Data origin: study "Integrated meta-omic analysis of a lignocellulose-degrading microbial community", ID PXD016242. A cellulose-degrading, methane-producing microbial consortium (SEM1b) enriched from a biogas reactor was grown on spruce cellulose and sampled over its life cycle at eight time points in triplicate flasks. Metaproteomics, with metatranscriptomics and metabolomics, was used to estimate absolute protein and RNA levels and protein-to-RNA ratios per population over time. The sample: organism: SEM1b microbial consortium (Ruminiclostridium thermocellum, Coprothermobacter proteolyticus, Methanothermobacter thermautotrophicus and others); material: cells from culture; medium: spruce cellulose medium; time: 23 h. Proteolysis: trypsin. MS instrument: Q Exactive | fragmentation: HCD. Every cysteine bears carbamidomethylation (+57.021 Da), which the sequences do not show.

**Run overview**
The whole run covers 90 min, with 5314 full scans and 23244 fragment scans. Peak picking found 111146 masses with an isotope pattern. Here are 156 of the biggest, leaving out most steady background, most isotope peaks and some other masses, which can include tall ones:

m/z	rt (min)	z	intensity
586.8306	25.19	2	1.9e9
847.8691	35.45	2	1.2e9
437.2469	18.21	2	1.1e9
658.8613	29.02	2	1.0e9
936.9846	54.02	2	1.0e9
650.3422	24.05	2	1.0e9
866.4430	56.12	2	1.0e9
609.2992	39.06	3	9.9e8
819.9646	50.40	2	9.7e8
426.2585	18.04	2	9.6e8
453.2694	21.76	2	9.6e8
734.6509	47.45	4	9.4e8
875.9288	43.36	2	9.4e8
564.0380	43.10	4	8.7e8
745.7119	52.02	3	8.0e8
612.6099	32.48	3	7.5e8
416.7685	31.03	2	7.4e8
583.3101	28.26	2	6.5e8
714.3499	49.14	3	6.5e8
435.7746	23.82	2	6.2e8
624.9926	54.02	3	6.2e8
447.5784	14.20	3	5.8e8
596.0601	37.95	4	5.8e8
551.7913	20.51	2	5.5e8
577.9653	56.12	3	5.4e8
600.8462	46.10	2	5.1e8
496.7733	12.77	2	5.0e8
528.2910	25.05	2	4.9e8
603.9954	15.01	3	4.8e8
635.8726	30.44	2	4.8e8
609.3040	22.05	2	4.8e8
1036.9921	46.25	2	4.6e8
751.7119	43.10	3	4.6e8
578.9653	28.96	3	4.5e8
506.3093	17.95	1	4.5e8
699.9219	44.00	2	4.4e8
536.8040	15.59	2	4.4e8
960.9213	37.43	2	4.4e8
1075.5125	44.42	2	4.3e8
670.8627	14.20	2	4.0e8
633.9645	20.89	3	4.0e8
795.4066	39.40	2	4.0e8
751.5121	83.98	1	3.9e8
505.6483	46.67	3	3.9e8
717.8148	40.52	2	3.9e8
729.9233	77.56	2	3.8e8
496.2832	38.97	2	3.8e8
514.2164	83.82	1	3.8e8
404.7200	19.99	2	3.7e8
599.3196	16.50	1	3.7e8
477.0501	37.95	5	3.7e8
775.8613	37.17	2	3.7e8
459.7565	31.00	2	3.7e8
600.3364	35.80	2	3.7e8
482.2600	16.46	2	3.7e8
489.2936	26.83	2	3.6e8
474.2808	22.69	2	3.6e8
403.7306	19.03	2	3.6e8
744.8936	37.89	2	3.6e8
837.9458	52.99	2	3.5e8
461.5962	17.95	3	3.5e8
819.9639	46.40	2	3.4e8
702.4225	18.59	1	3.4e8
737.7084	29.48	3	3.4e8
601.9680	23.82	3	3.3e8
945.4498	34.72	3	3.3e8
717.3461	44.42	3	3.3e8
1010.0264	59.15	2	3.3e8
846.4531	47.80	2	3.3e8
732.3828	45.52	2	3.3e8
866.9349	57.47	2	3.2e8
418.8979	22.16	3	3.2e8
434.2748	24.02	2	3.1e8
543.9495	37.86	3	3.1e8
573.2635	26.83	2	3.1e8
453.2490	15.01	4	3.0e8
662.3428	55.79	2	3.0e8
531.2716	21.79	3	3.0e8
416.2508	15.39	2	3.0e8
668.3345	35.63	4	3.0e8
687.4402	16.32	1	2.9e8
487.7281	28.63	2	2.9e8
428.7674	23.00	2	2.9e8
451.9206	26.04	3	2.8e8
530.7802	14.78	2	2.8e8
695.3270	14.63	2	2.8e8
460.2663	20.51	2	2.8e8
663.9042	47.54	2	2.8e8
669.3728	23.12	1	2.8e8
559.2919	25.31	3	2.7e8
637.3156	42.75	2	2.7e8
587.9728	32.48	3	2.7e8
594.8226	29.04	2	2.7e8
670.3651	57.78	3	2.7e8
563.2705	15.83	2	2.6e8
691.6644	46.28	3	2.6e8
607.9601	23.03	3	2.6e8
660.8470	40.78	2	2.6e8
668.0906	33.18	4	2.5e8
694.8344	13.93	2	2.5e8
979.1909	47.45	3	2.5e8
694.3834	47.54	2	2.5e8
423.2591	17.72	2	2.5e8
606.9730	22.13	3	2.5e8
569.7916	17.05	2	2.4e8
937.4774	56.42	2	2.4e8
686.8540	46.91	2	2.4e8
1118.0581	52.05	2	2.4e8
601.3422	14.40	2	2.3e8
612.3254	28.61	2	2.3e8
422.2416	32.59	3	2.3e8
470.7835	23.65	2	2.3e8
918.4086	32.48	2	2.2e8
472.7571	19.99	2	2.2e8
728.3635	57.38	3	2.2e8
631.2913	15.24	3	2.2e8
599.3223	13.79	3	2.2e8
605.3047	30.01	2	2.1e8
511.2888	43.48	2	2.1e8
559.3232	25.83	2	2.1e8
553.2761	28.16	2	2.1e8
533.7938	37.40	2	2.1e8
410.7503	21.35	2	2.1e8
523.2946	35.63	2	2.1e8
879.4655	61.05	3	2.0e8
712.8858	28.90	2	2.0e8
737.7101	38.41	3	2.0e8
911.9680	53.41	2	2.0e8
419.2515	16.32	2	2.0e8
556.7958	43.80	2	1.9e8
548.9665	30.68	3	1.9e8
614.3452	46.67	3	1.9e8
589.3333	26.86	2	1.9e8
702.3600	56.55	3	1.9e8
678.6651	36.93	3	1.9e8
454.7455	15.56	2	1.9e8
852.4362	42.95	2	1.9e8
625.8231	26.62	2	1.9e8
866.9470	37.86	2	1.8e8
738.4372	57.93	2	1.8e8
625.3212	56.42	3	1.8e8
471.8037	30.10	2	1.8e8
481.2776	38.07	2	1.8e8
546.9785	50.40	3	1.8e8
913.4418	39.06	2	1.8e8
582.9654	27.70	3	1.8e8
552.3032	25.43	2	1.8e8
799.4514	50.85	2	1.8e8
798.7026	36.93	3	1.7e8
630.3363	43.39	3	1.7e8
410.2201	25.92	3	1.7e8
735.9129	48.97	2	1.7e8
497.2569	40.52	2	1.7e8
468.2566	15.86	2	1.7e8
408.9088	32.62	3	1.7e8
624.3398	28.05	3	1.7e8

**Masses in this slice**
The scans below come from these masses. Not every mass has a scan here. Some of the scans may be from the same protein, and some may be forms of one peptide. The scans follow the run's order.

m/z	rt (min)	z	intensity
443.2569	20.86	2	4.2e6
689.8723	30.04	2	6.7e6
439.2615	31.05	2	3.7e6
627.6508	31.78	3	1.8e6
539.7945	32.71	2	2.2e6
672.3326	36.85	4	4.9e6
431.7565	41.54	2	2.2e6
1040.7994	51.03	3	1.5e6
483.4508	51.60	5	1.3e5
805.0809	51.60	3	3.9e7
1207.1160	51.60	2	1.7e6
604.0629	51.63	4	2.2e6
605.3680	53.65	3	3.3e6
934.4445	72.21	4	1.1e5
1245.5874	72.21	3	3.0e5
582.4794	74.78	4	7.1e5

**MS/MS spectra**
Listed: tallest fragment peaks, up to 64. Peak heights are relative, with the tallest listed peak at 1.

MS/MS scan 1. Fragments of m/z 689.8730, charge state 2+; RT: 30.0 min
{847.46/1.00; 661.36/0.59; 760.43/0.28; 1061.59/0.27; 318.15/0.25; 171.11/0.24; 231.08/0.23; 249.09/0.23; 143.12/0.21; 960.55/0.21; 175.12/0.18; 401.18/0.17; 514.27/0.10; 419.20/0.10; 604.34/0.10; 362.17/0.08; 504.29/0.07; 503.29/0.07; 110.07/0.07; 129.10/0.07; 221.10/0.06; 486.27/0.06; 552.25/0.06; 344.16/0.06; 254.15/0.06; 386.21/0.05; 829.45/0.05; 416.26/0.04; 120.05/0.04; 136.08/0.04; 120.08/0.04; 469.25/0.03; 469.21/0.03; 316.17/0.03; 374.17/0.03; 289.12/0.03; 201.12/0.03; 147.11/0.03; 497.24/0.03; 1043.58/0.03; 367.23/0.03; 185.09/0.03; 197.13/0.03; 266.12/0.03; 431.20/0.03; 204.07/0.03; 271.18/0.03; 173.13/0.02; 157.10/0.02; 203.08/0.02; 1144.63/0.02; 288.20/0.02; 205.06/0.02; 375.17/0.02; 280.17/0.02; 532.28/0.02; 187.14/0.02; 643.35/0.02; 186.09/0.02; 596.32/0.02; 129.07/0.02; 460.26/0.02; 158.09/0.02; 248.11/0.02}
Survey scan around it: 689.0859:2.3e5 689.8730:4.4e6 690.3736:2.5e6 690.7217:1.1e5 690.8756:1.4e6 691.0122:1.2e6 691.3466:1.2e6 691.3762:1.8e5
Candidate peptides:
1. GIM(ox)TLSVGTSGALR, probability 99%
Assigned peaks: GA internal 129.07, VG-28 internal 129.10, a2 143.12, VG internal 157.10, y1-17 158.09, b2 171.11, LS-28 internal 173.13, y1 175.12, LS internal 201.12, M(ox)T-28 internal 221.10, M(ox)T-18 internal 231.08, M(ox)T internal 249.09, b3-64 254.15, y2-17 271.18, y2 288.20, b3 318.15, IM(ox)T-18 internal 344.16, IM(ox)T internal 362.17, b4-18 401.18, y4 416.26, b4 419.20, y5 503.29, a5 504.29, b5-18 514.27, b5 532.28, y6 604.34, y7-18 643.35, y7 661.36, y8 760.43, y9-18 829.45, y9 847.46, y10 960.55, y11-18 1043.58, y11 1061.59, y12-64 1144.63

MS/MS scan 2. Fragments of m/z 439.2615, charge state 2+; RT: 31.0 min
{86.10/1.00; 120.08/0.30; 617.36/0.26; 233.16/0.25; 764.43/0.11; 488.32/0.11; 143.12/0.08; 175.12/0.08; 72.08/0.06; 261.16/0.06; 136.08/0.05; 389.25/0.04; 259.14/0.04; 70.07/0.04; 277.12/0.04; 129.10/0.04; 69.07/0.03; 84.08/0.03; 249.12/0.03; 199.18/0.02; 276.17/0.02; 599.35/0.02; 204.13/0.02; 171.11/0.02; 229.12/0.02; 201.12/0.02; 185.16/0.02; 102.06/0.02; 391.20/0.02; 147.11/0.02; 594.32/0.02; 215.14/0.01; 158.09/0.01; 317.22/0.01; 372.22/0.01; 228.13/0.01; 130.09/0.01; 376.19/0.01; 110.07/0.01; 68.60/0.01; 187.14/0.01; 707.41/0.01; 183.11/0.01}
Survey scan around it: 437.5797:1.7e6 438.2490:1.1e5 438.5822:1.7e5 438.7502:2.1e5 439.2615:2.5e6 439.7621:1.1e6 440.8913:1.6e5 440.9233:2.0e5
Candidate peptides:
1. IFKIDNK, probability 95%
Assigned peaks: K-17 immonium 84.08, L/I immonium 86.10, F immonium 120.08, y1-18 129.10, y1-17 130.09, y1 147.11, ID-28 internal 201.12, ID internal 229.12, a2 233.16, b2 261.16, b3-17 372.22, y3 376.19, b3 389.25, b5-18 599.35, b5 617.36, y6 764.43

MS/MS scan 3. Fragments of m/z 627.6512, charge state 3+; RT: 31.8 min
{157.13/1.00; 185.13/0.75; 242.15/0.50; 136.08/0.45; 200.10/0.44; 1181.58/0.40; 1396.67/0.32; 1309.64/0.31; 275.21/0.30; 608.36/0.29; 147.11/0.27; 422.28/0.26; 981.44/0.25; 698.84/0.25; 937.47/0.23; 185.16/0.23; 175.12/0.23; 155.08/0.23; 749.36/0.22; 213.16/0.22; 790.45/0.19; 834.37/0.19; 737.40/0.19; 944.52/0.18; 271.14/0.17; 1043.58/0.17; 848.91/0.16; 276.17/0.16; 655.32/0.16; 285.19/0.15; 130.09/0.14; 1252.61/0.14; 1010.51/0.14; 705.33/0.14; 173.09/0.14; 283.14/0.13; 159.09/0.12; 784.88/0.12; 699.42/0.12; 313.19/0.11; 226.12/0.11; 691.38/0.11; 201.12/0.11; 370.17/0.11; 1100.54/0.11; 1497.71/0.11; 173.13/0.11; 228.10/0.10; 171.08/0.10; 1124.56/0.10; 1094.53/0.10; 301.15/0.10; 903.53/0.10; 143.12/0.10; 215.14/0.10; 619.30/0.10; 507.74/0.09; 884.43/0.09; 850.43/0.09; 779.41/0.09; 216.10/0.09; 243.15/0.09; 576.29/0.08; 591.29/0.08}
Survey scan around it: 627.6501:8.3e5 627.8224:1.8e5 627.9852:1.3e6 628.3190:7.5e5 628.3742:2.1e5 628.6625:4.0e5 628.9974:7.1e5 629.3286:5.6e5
Candidate peptides:
1. LAGAATSGAGNCLEWFKK, probability 99%
Assigned peaks: y1-17 130.09, y1 147.11, AT-18 internal 155.08, a2 157.13, W immonium 159.09, AT internal 173.09, b2 185.13, AGA internal 200.10, SGA internal 216.10, b3 242.15, AGAA internal 271.14, y2 275.21, FK internal 276.17, a4 285.19, GAAT internal 301.15, b4 313.19, y3 422.28, y9^2 591.29, y4 608.36, y11^2 655.32, y12^2 698.84, y5 737.40, y13^2 749.36, y14^2 784.88, y16^2 848.91, y17^2 884.43, y7 1010.51, y8 1124.56, y9 1181.58, y10 1252.61, y11 1309.64, y12 1396.67, y13 1497.71

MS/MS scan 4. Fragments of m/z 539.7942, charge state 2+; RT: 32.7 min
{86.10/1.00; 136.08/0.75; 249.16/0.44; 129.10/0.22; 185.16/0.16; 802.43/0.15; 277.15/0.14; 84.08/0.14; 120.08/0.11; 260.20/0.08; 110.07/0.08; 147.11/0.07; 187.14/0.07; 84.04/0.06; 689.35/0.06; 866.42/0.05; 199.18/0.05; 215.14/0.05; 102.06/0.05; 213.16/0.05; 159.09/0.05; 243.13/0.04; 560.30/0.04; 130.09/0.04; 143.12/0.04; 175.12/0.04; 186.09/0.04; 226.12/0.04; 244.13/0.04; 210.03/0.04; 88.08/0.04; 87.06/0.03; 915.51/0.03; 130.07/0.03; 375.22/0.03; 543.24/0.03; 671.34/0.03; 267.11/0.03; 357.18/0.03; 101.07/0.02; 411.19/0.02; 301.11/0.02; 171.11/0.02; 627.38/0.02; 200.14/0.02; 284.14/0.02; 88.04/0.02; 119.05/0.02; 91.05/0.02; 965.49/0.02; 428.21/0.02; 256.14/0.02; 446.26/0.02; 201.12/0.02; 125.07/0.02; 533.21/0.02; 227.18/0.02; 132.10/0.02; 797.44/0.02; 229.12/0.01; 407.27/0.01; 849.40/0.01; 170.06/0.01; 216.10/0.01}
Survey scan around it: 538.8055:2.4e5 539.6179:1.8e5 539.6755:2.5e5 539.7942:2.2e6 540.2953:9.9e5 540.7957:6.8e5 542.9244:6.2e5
Candidate peptides:
1. YLLENADKI, probability 99%
Assigned peaks: E-18 immonium 84.04, K-17 immonium 84.08, L/I immonium 86.10, N immonium 87.06, D immonium 88.04, E immonium 102.06, y1 132.10, Y immonium 136.08, NA internal 186.09, LL-28 internal 199.18, LE-28 internal 215.14, LL internal 227.18, LE internal 243.13, DK internal 244.13, a2 249.16, y2 260.20, b2 277.15, NAD internal 301.11, LEN internal 357.18, y3 375.22, LENA internal 428.21, y4 446.26, y5 560.30, y6-18 671.34, y6 689.35, y7 802.43, y8 915.51

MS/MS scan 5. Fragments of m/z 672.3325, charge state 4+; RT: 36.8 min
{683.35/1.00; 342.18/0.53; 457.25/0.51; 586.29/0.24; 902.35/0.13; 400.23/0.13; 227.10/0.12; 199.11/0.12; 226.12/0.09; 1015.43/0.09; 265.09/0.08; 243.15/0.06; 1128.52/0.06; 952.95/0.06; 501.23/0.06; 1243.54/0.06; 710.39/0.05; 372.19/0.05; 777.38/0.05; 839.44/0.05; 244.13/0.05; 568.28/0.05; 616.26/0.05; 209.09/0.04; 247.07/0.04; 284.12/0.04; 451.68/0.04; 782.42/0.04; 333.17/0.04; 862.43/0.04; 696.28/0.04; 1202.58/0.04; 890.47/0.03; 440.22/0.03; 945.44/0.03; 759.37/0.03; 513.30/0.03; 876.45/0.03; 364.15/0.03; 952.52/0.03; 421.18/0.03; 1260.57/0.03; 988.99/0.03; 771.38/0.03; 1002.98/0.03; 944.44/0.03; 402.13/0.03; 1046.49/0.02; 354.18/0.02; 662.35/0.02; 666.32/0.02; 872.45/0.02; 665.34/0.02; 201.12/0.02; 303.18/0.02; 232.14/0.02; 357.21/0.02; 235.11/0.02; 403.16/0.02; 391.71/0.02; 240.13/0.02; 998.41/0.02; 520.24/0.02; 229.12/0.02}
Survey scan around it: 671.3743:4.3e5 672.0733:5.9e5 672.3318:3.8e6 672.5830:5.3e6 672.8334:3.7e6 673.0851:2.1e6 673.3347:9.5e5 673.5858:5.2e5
Candidate peptides: unknown

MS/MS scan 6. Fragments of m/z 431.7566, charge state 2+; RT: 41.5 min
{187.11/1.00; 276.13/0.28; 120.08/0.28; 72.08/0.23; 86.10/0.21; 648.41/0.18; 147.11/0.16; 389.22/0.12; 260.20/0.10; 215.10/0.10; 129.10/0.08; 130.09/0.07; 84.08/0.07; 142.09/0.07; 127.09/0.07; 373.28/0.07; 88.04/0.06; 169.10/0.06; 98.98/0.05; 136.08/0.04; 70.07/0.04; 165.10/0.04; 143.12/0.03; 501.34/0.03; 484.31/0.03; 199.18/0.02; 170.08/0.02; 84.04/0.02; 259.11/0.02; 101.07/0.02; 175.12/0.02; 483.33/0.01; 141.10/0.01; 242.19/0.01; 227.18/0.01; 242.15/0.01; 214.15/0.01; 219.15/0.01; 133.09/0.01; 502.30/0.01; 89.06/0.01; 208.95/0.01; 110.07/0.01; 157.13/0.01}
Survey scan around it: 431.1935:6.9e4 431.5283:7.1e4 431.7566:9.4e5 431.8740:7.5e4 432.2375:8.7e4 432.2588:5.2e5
Candidate peptides:
1. DVFQILK, probability 90%
Assigned peaks: V immonium 72.08, Q-17 immonium 84.04, K-17 immonium 84.08, L/I immonium 86.10, a1 88.04, Q immonium 101.07, F immonium 120.08, y1-18 129.10, y1-17 130.09, y1 147.11, a2 187.11, IL-28 internal 199.18, QI-28 internal 214.15, b2 215.10, IL internal 227.18, QI internal 242.15, y2-18 242.19, y2 260.20, FQ internal 276.13, y3 373.28, FQI internal 389.22, y4-18 483.33, y4-17 484.31, y4 501.34, FQIL internal 502.30, y5 648.41

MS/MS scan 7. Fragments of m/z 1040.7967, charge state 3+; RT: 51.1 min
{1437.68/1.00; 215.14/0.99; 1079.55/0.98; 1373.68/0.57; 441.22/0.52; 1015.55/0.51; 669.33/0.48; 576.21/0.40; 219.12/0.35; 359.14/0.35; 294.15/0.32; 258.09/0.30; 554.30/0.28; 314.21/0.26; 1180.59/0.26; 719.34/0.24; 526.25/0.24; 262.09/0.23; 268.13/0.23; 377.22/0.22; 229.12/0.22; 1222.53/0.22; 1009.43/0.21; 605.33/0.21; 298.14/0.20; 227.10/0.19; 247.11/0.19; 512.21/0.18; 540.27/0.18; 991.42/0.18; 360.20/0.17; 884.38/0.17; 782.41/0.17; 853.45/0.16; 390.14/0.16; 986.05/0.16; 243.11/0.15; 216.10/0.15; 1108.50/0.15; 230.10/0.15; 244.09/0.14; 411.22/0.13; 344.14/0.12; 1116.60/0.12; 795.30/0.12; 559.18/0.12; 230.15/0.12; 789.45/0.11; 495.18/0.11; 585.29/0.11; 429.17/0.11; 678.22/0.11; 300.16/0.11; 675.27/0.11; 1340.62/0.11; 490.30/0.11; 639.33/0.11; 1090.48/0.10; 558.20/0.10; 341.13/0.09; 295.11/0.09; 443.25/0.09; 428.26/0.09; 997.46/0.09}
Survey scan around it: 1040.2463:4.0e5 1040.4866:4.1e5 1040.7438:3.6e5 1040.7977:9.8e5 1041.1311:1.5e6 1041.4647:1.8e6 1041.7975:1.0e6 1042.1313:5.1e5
Candidate peptides:
1. TDKYGNYM(ox)FFGVEPN(deam)SDGDIAAEKSGYK, probability 25%
2. TDKYGN(deam)YM(ox)FFGVEPNSDGDIAAEKSGYK, probability 15%
3. TDKYGNYM(ox)FFGVEPNSDGDIAAEKSGYK picked at isotope +1, probability 5%
4. PEYGDHASEPGIM(ox)ADFTEYSPFHRGHR picked at isotope +1, probability 5%
5. other, probability 50%
Assigned peaks (first sequence): y14-18^2 719.34, y7 782.41, y8 853.45, y13 1340.62, y14-18 1437.68

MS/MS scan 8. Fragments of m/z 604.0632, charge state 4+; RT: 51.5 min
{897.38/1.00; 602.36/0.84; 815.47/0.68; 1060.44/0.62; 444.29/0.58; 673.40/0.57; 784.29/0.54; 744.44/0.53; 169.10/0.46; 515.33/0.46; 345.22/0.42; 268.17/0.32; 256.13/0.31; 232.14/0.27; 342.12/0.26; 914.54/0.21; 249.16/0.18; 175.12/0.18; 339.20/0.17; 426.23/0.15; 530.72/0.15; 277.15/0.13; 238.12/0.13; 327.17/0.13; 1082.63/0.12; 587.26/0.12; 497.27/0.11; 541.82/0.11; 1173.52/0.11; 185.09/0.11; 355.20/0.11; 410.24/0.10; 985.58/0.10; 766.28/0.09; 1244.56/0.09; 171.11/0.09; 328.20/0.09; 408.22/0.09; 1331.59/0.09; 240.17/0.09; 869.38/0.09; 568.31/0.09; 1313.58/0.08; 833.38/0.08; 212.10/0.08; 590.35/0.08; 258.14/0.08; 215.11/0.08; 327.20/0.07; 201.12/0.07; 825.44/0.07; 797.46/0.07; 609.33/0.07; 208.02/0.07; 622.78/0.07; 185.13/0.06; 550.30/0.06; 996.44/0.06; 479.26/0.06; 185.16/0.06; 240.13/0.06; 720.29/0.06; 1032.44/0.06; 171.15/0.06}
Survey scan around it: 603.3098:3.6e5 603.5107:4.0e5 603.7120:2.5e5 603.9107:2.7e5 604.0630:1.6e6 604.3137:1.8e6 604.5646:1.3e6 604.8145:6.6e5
Candidate peptides:
1. M(ox)GHPESEIYLASPAVAAASAVLGR, probability 99%
Assigned peaks: PA internal 169.10, AV internal 171.11, y1 175.12, SP internal 185.09, LA internal 185.13, y2-17 215.11, y2 232.14, ASP-18 internal 238.12, SAV-18 internal 240.13, IY-28 internal 249.16, ASP internal 256.13, SAV internal 258.14, PAV internal 268.17, IY internal 277.15, ASPA internal 327.17, y3-17 328.20, PAVA internal 339.20, b3 342.12, y3 345.22, SPAV internal 355.20, PAVAA internal 410.24, y4 444.29, y5 515.33, b9^2 530.72, y12^2 541.82, b10^2 587.26, y6 602.36, b11^2 622.78, y7 673.40, b7-64 720.29, y8 744.44, b7-18 766.28, b7 784.29, y9-18 797.46, y9 815.47, b8-64 833.38, a8 869.38, b8 897.38, y10 914.54, y11 985.58, b9-64 996.44, a9 1032.44, b9 1060.44, y12 1082.63, b10 1173.52, b11 1244.56, b12-18 1313.58, b12 1331.59

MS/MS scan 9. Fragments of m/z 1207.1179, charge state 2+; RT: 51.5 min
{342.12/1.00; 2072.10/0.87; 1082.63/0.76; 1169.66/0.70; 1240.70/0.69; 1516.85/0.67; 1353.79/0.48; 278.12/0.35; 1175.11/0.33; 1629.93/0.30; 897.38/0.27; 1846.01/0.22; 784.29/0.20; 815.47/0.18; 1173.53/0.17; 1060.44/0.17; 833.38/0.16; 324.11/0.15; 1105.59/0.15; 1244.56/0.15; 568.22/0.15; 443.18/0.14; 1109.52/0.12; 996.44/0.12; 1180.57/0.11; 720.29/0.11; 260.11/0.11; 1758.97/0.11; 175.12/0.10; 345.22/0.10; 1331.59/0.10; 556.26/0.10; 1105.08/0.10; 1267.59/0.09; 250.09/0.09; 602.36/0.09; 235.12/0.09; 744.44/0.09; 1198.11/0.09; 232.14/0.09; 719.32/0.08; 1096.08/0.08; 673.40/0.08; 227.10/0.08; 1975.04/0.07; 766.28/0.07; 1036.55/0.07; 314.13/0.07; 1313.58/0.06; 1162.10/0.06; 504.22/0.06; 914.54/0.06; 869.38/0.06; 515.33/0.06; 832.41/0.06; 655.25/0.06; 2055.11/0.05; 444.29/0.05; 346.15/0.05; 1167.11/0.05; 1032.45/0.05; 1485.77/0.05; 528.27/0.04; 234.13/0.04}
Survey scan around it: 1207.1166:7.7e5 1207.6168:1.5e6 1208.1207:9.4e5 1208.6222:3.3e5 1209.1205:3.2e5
Same neutral mass as scan 8, at another charge and at about the same time. Recurring here: that scan's y4, y5, y6, y7, y8, y9, y10 and y12.
Candidate peptides:
1. M(ox)GHPESEIYLASPAVAAASAVLGR, probability 99%
Assigned peaks: y1 175.12, PE internal 227.10, y2 232.14, HP internal 235.12, b3-64 278.12, PES internal 314.13, b3-18 324.11, b3 342.12, y3 345.22, PESE internal 443.18, y4 444.29, b5-64 504.22, y5 515.33, PESEI internal 556.26, b5 568.22, y6 602.36, b6 655.25, y7 673.40, PESEIY internal 719.32, y8 744.44, b7-18 766.28, b7 784.29, y9 815.47, b8-64 833.38, a8 869.38, b8 897.38, y10 914.54, b9-64 996.44, a9 1032.45, y21^2 1036.55, b9 1060.44, y12 1082.63, y22-18^2 1096.08, y22^2 1105.08, y22^2+i 1105.59, b10-64 1109.52, y13 1169.66, b10 1173.53, precursor-64^2 1175.11, b11-64 1180.57, precursor-18^2 1198.11, y14 1240.70, b11 1244.56, b12-64 1267.59, b12-18 1313.58, b12 1331.59, y15 1353.79, y16 1516.85, y17 1629.93, y18 1758.97, y19 1846.01, y20 1975.04, y21 2072.10

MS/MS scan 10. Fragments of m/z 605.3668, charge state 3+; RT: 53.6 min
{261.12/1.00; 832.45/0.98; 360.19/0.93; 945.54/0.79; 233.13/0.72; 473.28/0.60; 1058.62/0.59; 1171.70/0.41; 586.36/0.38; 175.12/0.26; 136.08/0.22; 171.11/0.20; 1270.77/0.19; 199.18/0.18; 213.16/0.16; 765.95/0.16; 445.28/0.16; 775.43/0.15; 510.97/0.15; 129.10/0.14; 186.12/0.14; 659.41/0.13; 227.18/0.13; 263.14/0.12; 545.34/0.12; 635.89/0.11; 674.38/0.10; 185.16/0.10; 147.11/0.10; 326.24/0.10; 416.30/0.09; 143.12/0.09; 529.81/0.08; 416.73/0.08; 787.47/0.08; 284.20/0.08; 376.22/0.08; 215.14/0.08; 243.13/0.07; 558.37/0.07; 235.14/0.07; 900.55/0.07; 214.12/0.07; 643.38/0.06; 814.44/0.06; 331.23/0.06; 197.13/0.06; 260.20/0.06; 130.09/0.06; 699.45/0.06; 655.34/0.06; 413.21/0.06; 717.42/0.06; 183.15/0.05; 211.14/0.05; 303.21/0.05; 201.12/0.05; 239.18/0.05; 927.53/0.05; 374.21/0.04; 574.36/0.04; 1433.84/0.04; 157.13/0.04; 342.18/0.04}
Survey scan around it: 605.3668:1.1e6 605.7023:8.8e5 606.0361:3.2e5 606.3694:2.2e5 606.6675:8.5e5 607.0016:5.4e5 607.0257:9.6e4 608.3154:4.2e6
Candidate peptides: no confident match

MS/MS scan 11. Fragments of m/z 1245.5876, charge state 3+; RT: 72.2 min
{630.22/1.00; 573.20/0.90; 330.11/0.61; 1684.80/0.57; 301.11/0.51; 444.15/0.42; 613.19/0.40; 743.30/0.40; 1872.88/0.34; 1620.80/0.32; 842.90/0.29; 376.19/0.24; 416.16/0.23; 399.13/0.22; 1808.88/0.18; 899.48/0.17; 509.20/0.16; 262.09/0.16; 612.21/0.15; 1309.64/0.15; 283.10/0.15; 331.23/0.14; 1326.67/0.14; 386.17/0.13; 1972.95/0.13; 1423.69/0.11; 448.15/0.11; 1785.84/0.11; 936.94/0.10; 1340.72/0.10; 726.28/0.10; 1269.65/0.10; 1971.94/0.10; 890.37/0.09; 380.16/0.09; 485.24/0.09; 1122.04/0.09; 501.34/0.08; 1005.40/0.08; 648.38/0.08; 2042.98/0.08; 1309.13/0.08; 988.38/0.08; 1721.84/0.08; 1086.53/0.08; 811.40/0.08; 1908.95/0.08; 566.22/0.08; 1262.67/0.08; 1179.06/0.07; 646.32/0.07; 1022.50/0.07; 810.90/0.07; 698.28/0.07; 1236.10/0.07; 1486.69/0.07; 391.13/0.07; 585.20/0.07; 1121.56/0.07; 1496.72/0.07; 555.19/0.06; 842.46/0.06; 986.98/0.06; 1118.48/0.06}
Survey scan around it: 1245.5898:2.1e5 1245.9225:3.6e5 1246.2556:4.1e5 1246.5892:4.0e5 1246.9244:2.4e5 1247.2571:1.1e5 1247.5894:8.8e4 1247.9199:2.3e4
Candidate peptides:
1. (pyro)-QAM(ox)NEGLFDIFIDAGAAVSTPTCGPCLGGHM(ox)GILAK, probability 99%
Assigned peaks: M(ox)N internal 262.09, NEG-18 internal 283.10, NEG internal 301.11, b3 330.11, y3 331.23, LFD internal 376.19, b4-64 380.16, M(ox)NE internal 391.13, a4 416.16, b4 444.15, M(ox)NEG internal 448.15, y5 501.34, b5-64 509.20, b5-18 555.19, b6-64 566.22, b5 573.20, b6-18 612.21, b6-17 613.19, b6 630.22, y6 648.38, b7-17 726.28, b7 743.30, y16-64^2 810.90, y16-64^2+i 811.40, y8 842.46, y16^2 842.90, b8 890.37, y9 899.48, y18^2 936.94, b9-17 988.38, b9 1005.40, b10 1118.48, y24^2 1179.06, y13-64 1262.67, y12 1269.65, y26^2 1309.13, y13-17 1309.64, y13 1326.67, y14 1486.69, y29^2 1496.72, y16-64 1620.80, y16 1684.80, y17-64 1721.84, y17 1785.84, y18-64 1808.88, y18 1872.88, y19 1971.94, y19+i 1972.95, y20 2042.98

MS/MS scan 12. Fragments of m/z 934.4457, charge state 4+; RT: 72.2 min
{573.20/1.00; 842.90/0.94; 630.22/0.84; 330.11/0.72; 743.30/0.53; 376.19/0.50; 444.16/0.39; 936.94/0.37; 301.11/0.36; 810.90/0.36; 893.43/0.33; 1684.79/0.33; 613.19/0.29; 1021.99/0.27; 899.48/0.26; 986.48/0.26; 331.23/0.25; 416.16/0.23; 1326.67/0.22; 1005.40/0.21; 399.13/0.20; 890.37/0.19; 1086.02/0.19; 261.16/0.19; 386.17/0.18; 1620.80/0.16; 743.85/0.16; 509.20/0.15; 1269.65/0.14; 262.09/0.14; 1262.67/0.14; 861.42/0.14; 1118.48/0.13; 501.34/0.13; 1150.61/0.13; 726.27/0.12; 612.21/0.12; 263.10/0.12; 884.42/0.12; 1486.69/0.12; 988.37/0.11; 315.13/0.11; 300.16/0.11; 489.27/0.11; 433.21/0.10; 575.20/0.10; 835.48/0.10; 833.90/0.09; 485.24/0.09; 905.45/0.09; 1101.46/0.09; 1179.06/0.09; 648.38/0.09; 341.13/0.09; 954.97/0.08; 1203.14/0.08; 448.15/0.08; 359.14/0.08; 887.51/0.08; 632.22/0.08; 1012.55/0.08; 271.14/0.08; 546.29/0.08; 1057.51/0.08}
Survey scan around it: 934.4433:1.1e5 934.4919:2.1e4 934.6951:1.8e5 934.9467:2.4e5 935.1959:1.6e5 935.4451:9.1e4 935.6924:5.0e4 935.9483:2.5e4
Same neutral mass as scan 11, at another charge and at about the same time. The peaks in common include that scan's y9, y12, y13, y14, y16, y16^2, y18^2 and y24^2.
Candidate peptides:
1. (pyro)-QAM(ox)NEGLFDIFIDAGAAVSTPTCGPCLGGHM(ox)GILAK, probability 99%
Assigned peaks: LF internal 261.16, M(ox)N internal 262.09, FD internal 263.10, AGAA internal 271.14, EGL internal 300.16, NEG internal 301.11, DAGA internal 315.13, b3 330.11, y3 331.23, PTC-18 internal 341.13, PTC internal 359.14, LFD internal 376.19, a4 416.16, GLFD internal 433.21, b4 444.16, M(ox)NEG internal 448.15, LFDI internal 489.27, y5 501.34, b5-64 509.20, b5 573.20, b6-18 612.21, b6-17 613.19, b6 630.22, y6 648.38, b7-17 726.27, b7 743.30, y14^2 743.85, y16-64^2 810.90, y16-18^2 833.90, y9-64 835.48, y16^2 842.90, y17-64^2 861.42, y17-18^2 884.42, b8 890.37, y17^2 893.43, y9 899.48, y18^2 936.94, y19^2 986.48, b9-17 988.37, b9 1005.40, y10 1012.55, y20^2 1021.99, y21^2 1057.51, y22^2 1086.02, b10-17 1101.46, b10 1118.48, y24^2 1179.06, y13-64 1262.67, y12 1269.65, y13 1326.67, y14 1486.69, y16-64 1620.80, y16 1684.79

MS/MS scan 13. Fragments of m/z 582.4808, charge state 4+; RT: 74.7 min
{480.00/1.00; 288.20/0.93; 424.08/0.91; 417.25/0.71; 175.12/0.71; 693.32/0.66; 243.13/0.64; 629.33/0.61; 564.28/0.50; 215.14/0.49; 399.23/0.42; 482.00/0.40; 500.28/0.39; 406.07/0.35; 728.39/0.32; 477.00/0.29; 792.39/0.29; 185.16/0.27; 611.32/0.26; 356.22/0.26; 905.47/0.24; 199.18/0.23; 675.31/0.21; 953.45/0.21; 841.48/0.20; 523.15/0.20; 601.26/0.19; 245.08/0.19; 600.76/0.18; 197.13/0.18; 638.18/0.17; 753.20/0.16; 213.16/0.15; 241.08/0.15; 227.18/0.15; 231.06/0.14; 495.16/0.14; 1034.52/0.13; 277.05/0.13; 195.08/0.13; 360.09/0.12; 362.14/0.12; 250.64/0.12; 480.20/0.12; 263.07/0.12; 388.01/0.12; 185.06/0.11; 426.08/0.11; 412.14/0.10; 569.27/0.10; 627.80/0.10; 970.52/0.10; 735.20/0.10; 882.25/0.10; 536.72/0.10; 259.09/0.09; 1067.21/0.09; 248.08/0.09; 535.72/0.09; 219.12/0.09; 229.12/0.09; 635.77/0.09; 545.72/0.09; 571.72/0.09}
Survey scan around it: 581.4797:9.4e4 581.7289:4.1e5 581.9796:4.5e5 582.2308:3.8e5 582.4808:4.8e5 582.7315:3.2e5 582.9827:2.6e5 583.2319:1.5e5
Candidate peptides: unidentified

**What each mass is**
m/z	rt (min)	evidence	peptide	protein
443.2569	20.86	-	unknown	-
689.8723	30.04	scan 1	GIM(ox)TLSVGTSGALR	Gluconokinase (F4LX86)
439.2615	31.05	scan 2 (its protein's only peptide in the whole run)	IFKIDNK	truB (rests on one peptide)
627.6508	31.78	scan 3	LAGAATSGAGNCLEWFKK	Gluconokinase (F4LX86)
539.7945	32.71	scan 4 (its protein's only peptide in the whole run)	YLLENADKI	Alcohol dehydrogenase, zinc-binding domain protein (L7VN12) (rests on one peptide)
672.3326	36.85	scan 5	unknown	-
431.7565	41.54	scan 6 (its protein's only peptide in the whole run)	DVFQILK	xynA1 (rests on one peptide)
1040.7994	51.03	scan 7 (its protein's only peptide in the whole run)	TDKYGNYM(ox)FFGVEPN(deam)SDGDIAAEKSGYK (only a guess)	xynA1, if the peptide is right (rests on one peptide)
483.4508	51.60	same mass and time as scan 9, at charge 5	M(ox)GHPESEIYLASPAVAAASAVLGR	leuC
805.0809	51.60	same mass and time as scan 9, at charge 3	M(ox)GHPESEIYLASPAVAAASAVLGR	leuC
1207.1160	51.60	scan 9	M(ox)GHPESEIYLASPAVAAASAVLGR	leuC
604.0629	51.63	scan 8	M(ox)GHPESEIYLASPAVAAASAVLGR	leuC
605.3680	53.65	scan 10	unknown	-
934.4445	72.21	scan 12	(pyro)-QAM(ox)NEGLFDIFIDAGAAVSTPTCGPCLGGHM(ox)GILAK	leuC
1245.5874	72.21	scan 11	(pyro)-QAM(ox)NEGLFDIFIDAGAAVSTPTCGPCLGGHM(ox)GILAK	leuC
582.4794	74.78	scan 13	unknown	-

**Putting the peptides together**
- Scans 1 and 3: 2 peptides of Gluconokinase (TEPIRE1_1891, F4LX86, Tepidanaerobacter acetatoxydans). These scans cover residues 248-261 and 286-303 of its 482 residues.
- Scans 8, 9, 11 and 12: 2 peptides of 3-isopropylmalate dehydratase large subunit (leuC, A3DHI4, Acetivibrio thermocellus). These scans cover residues 338-373 and 389-412 of its 419 residues.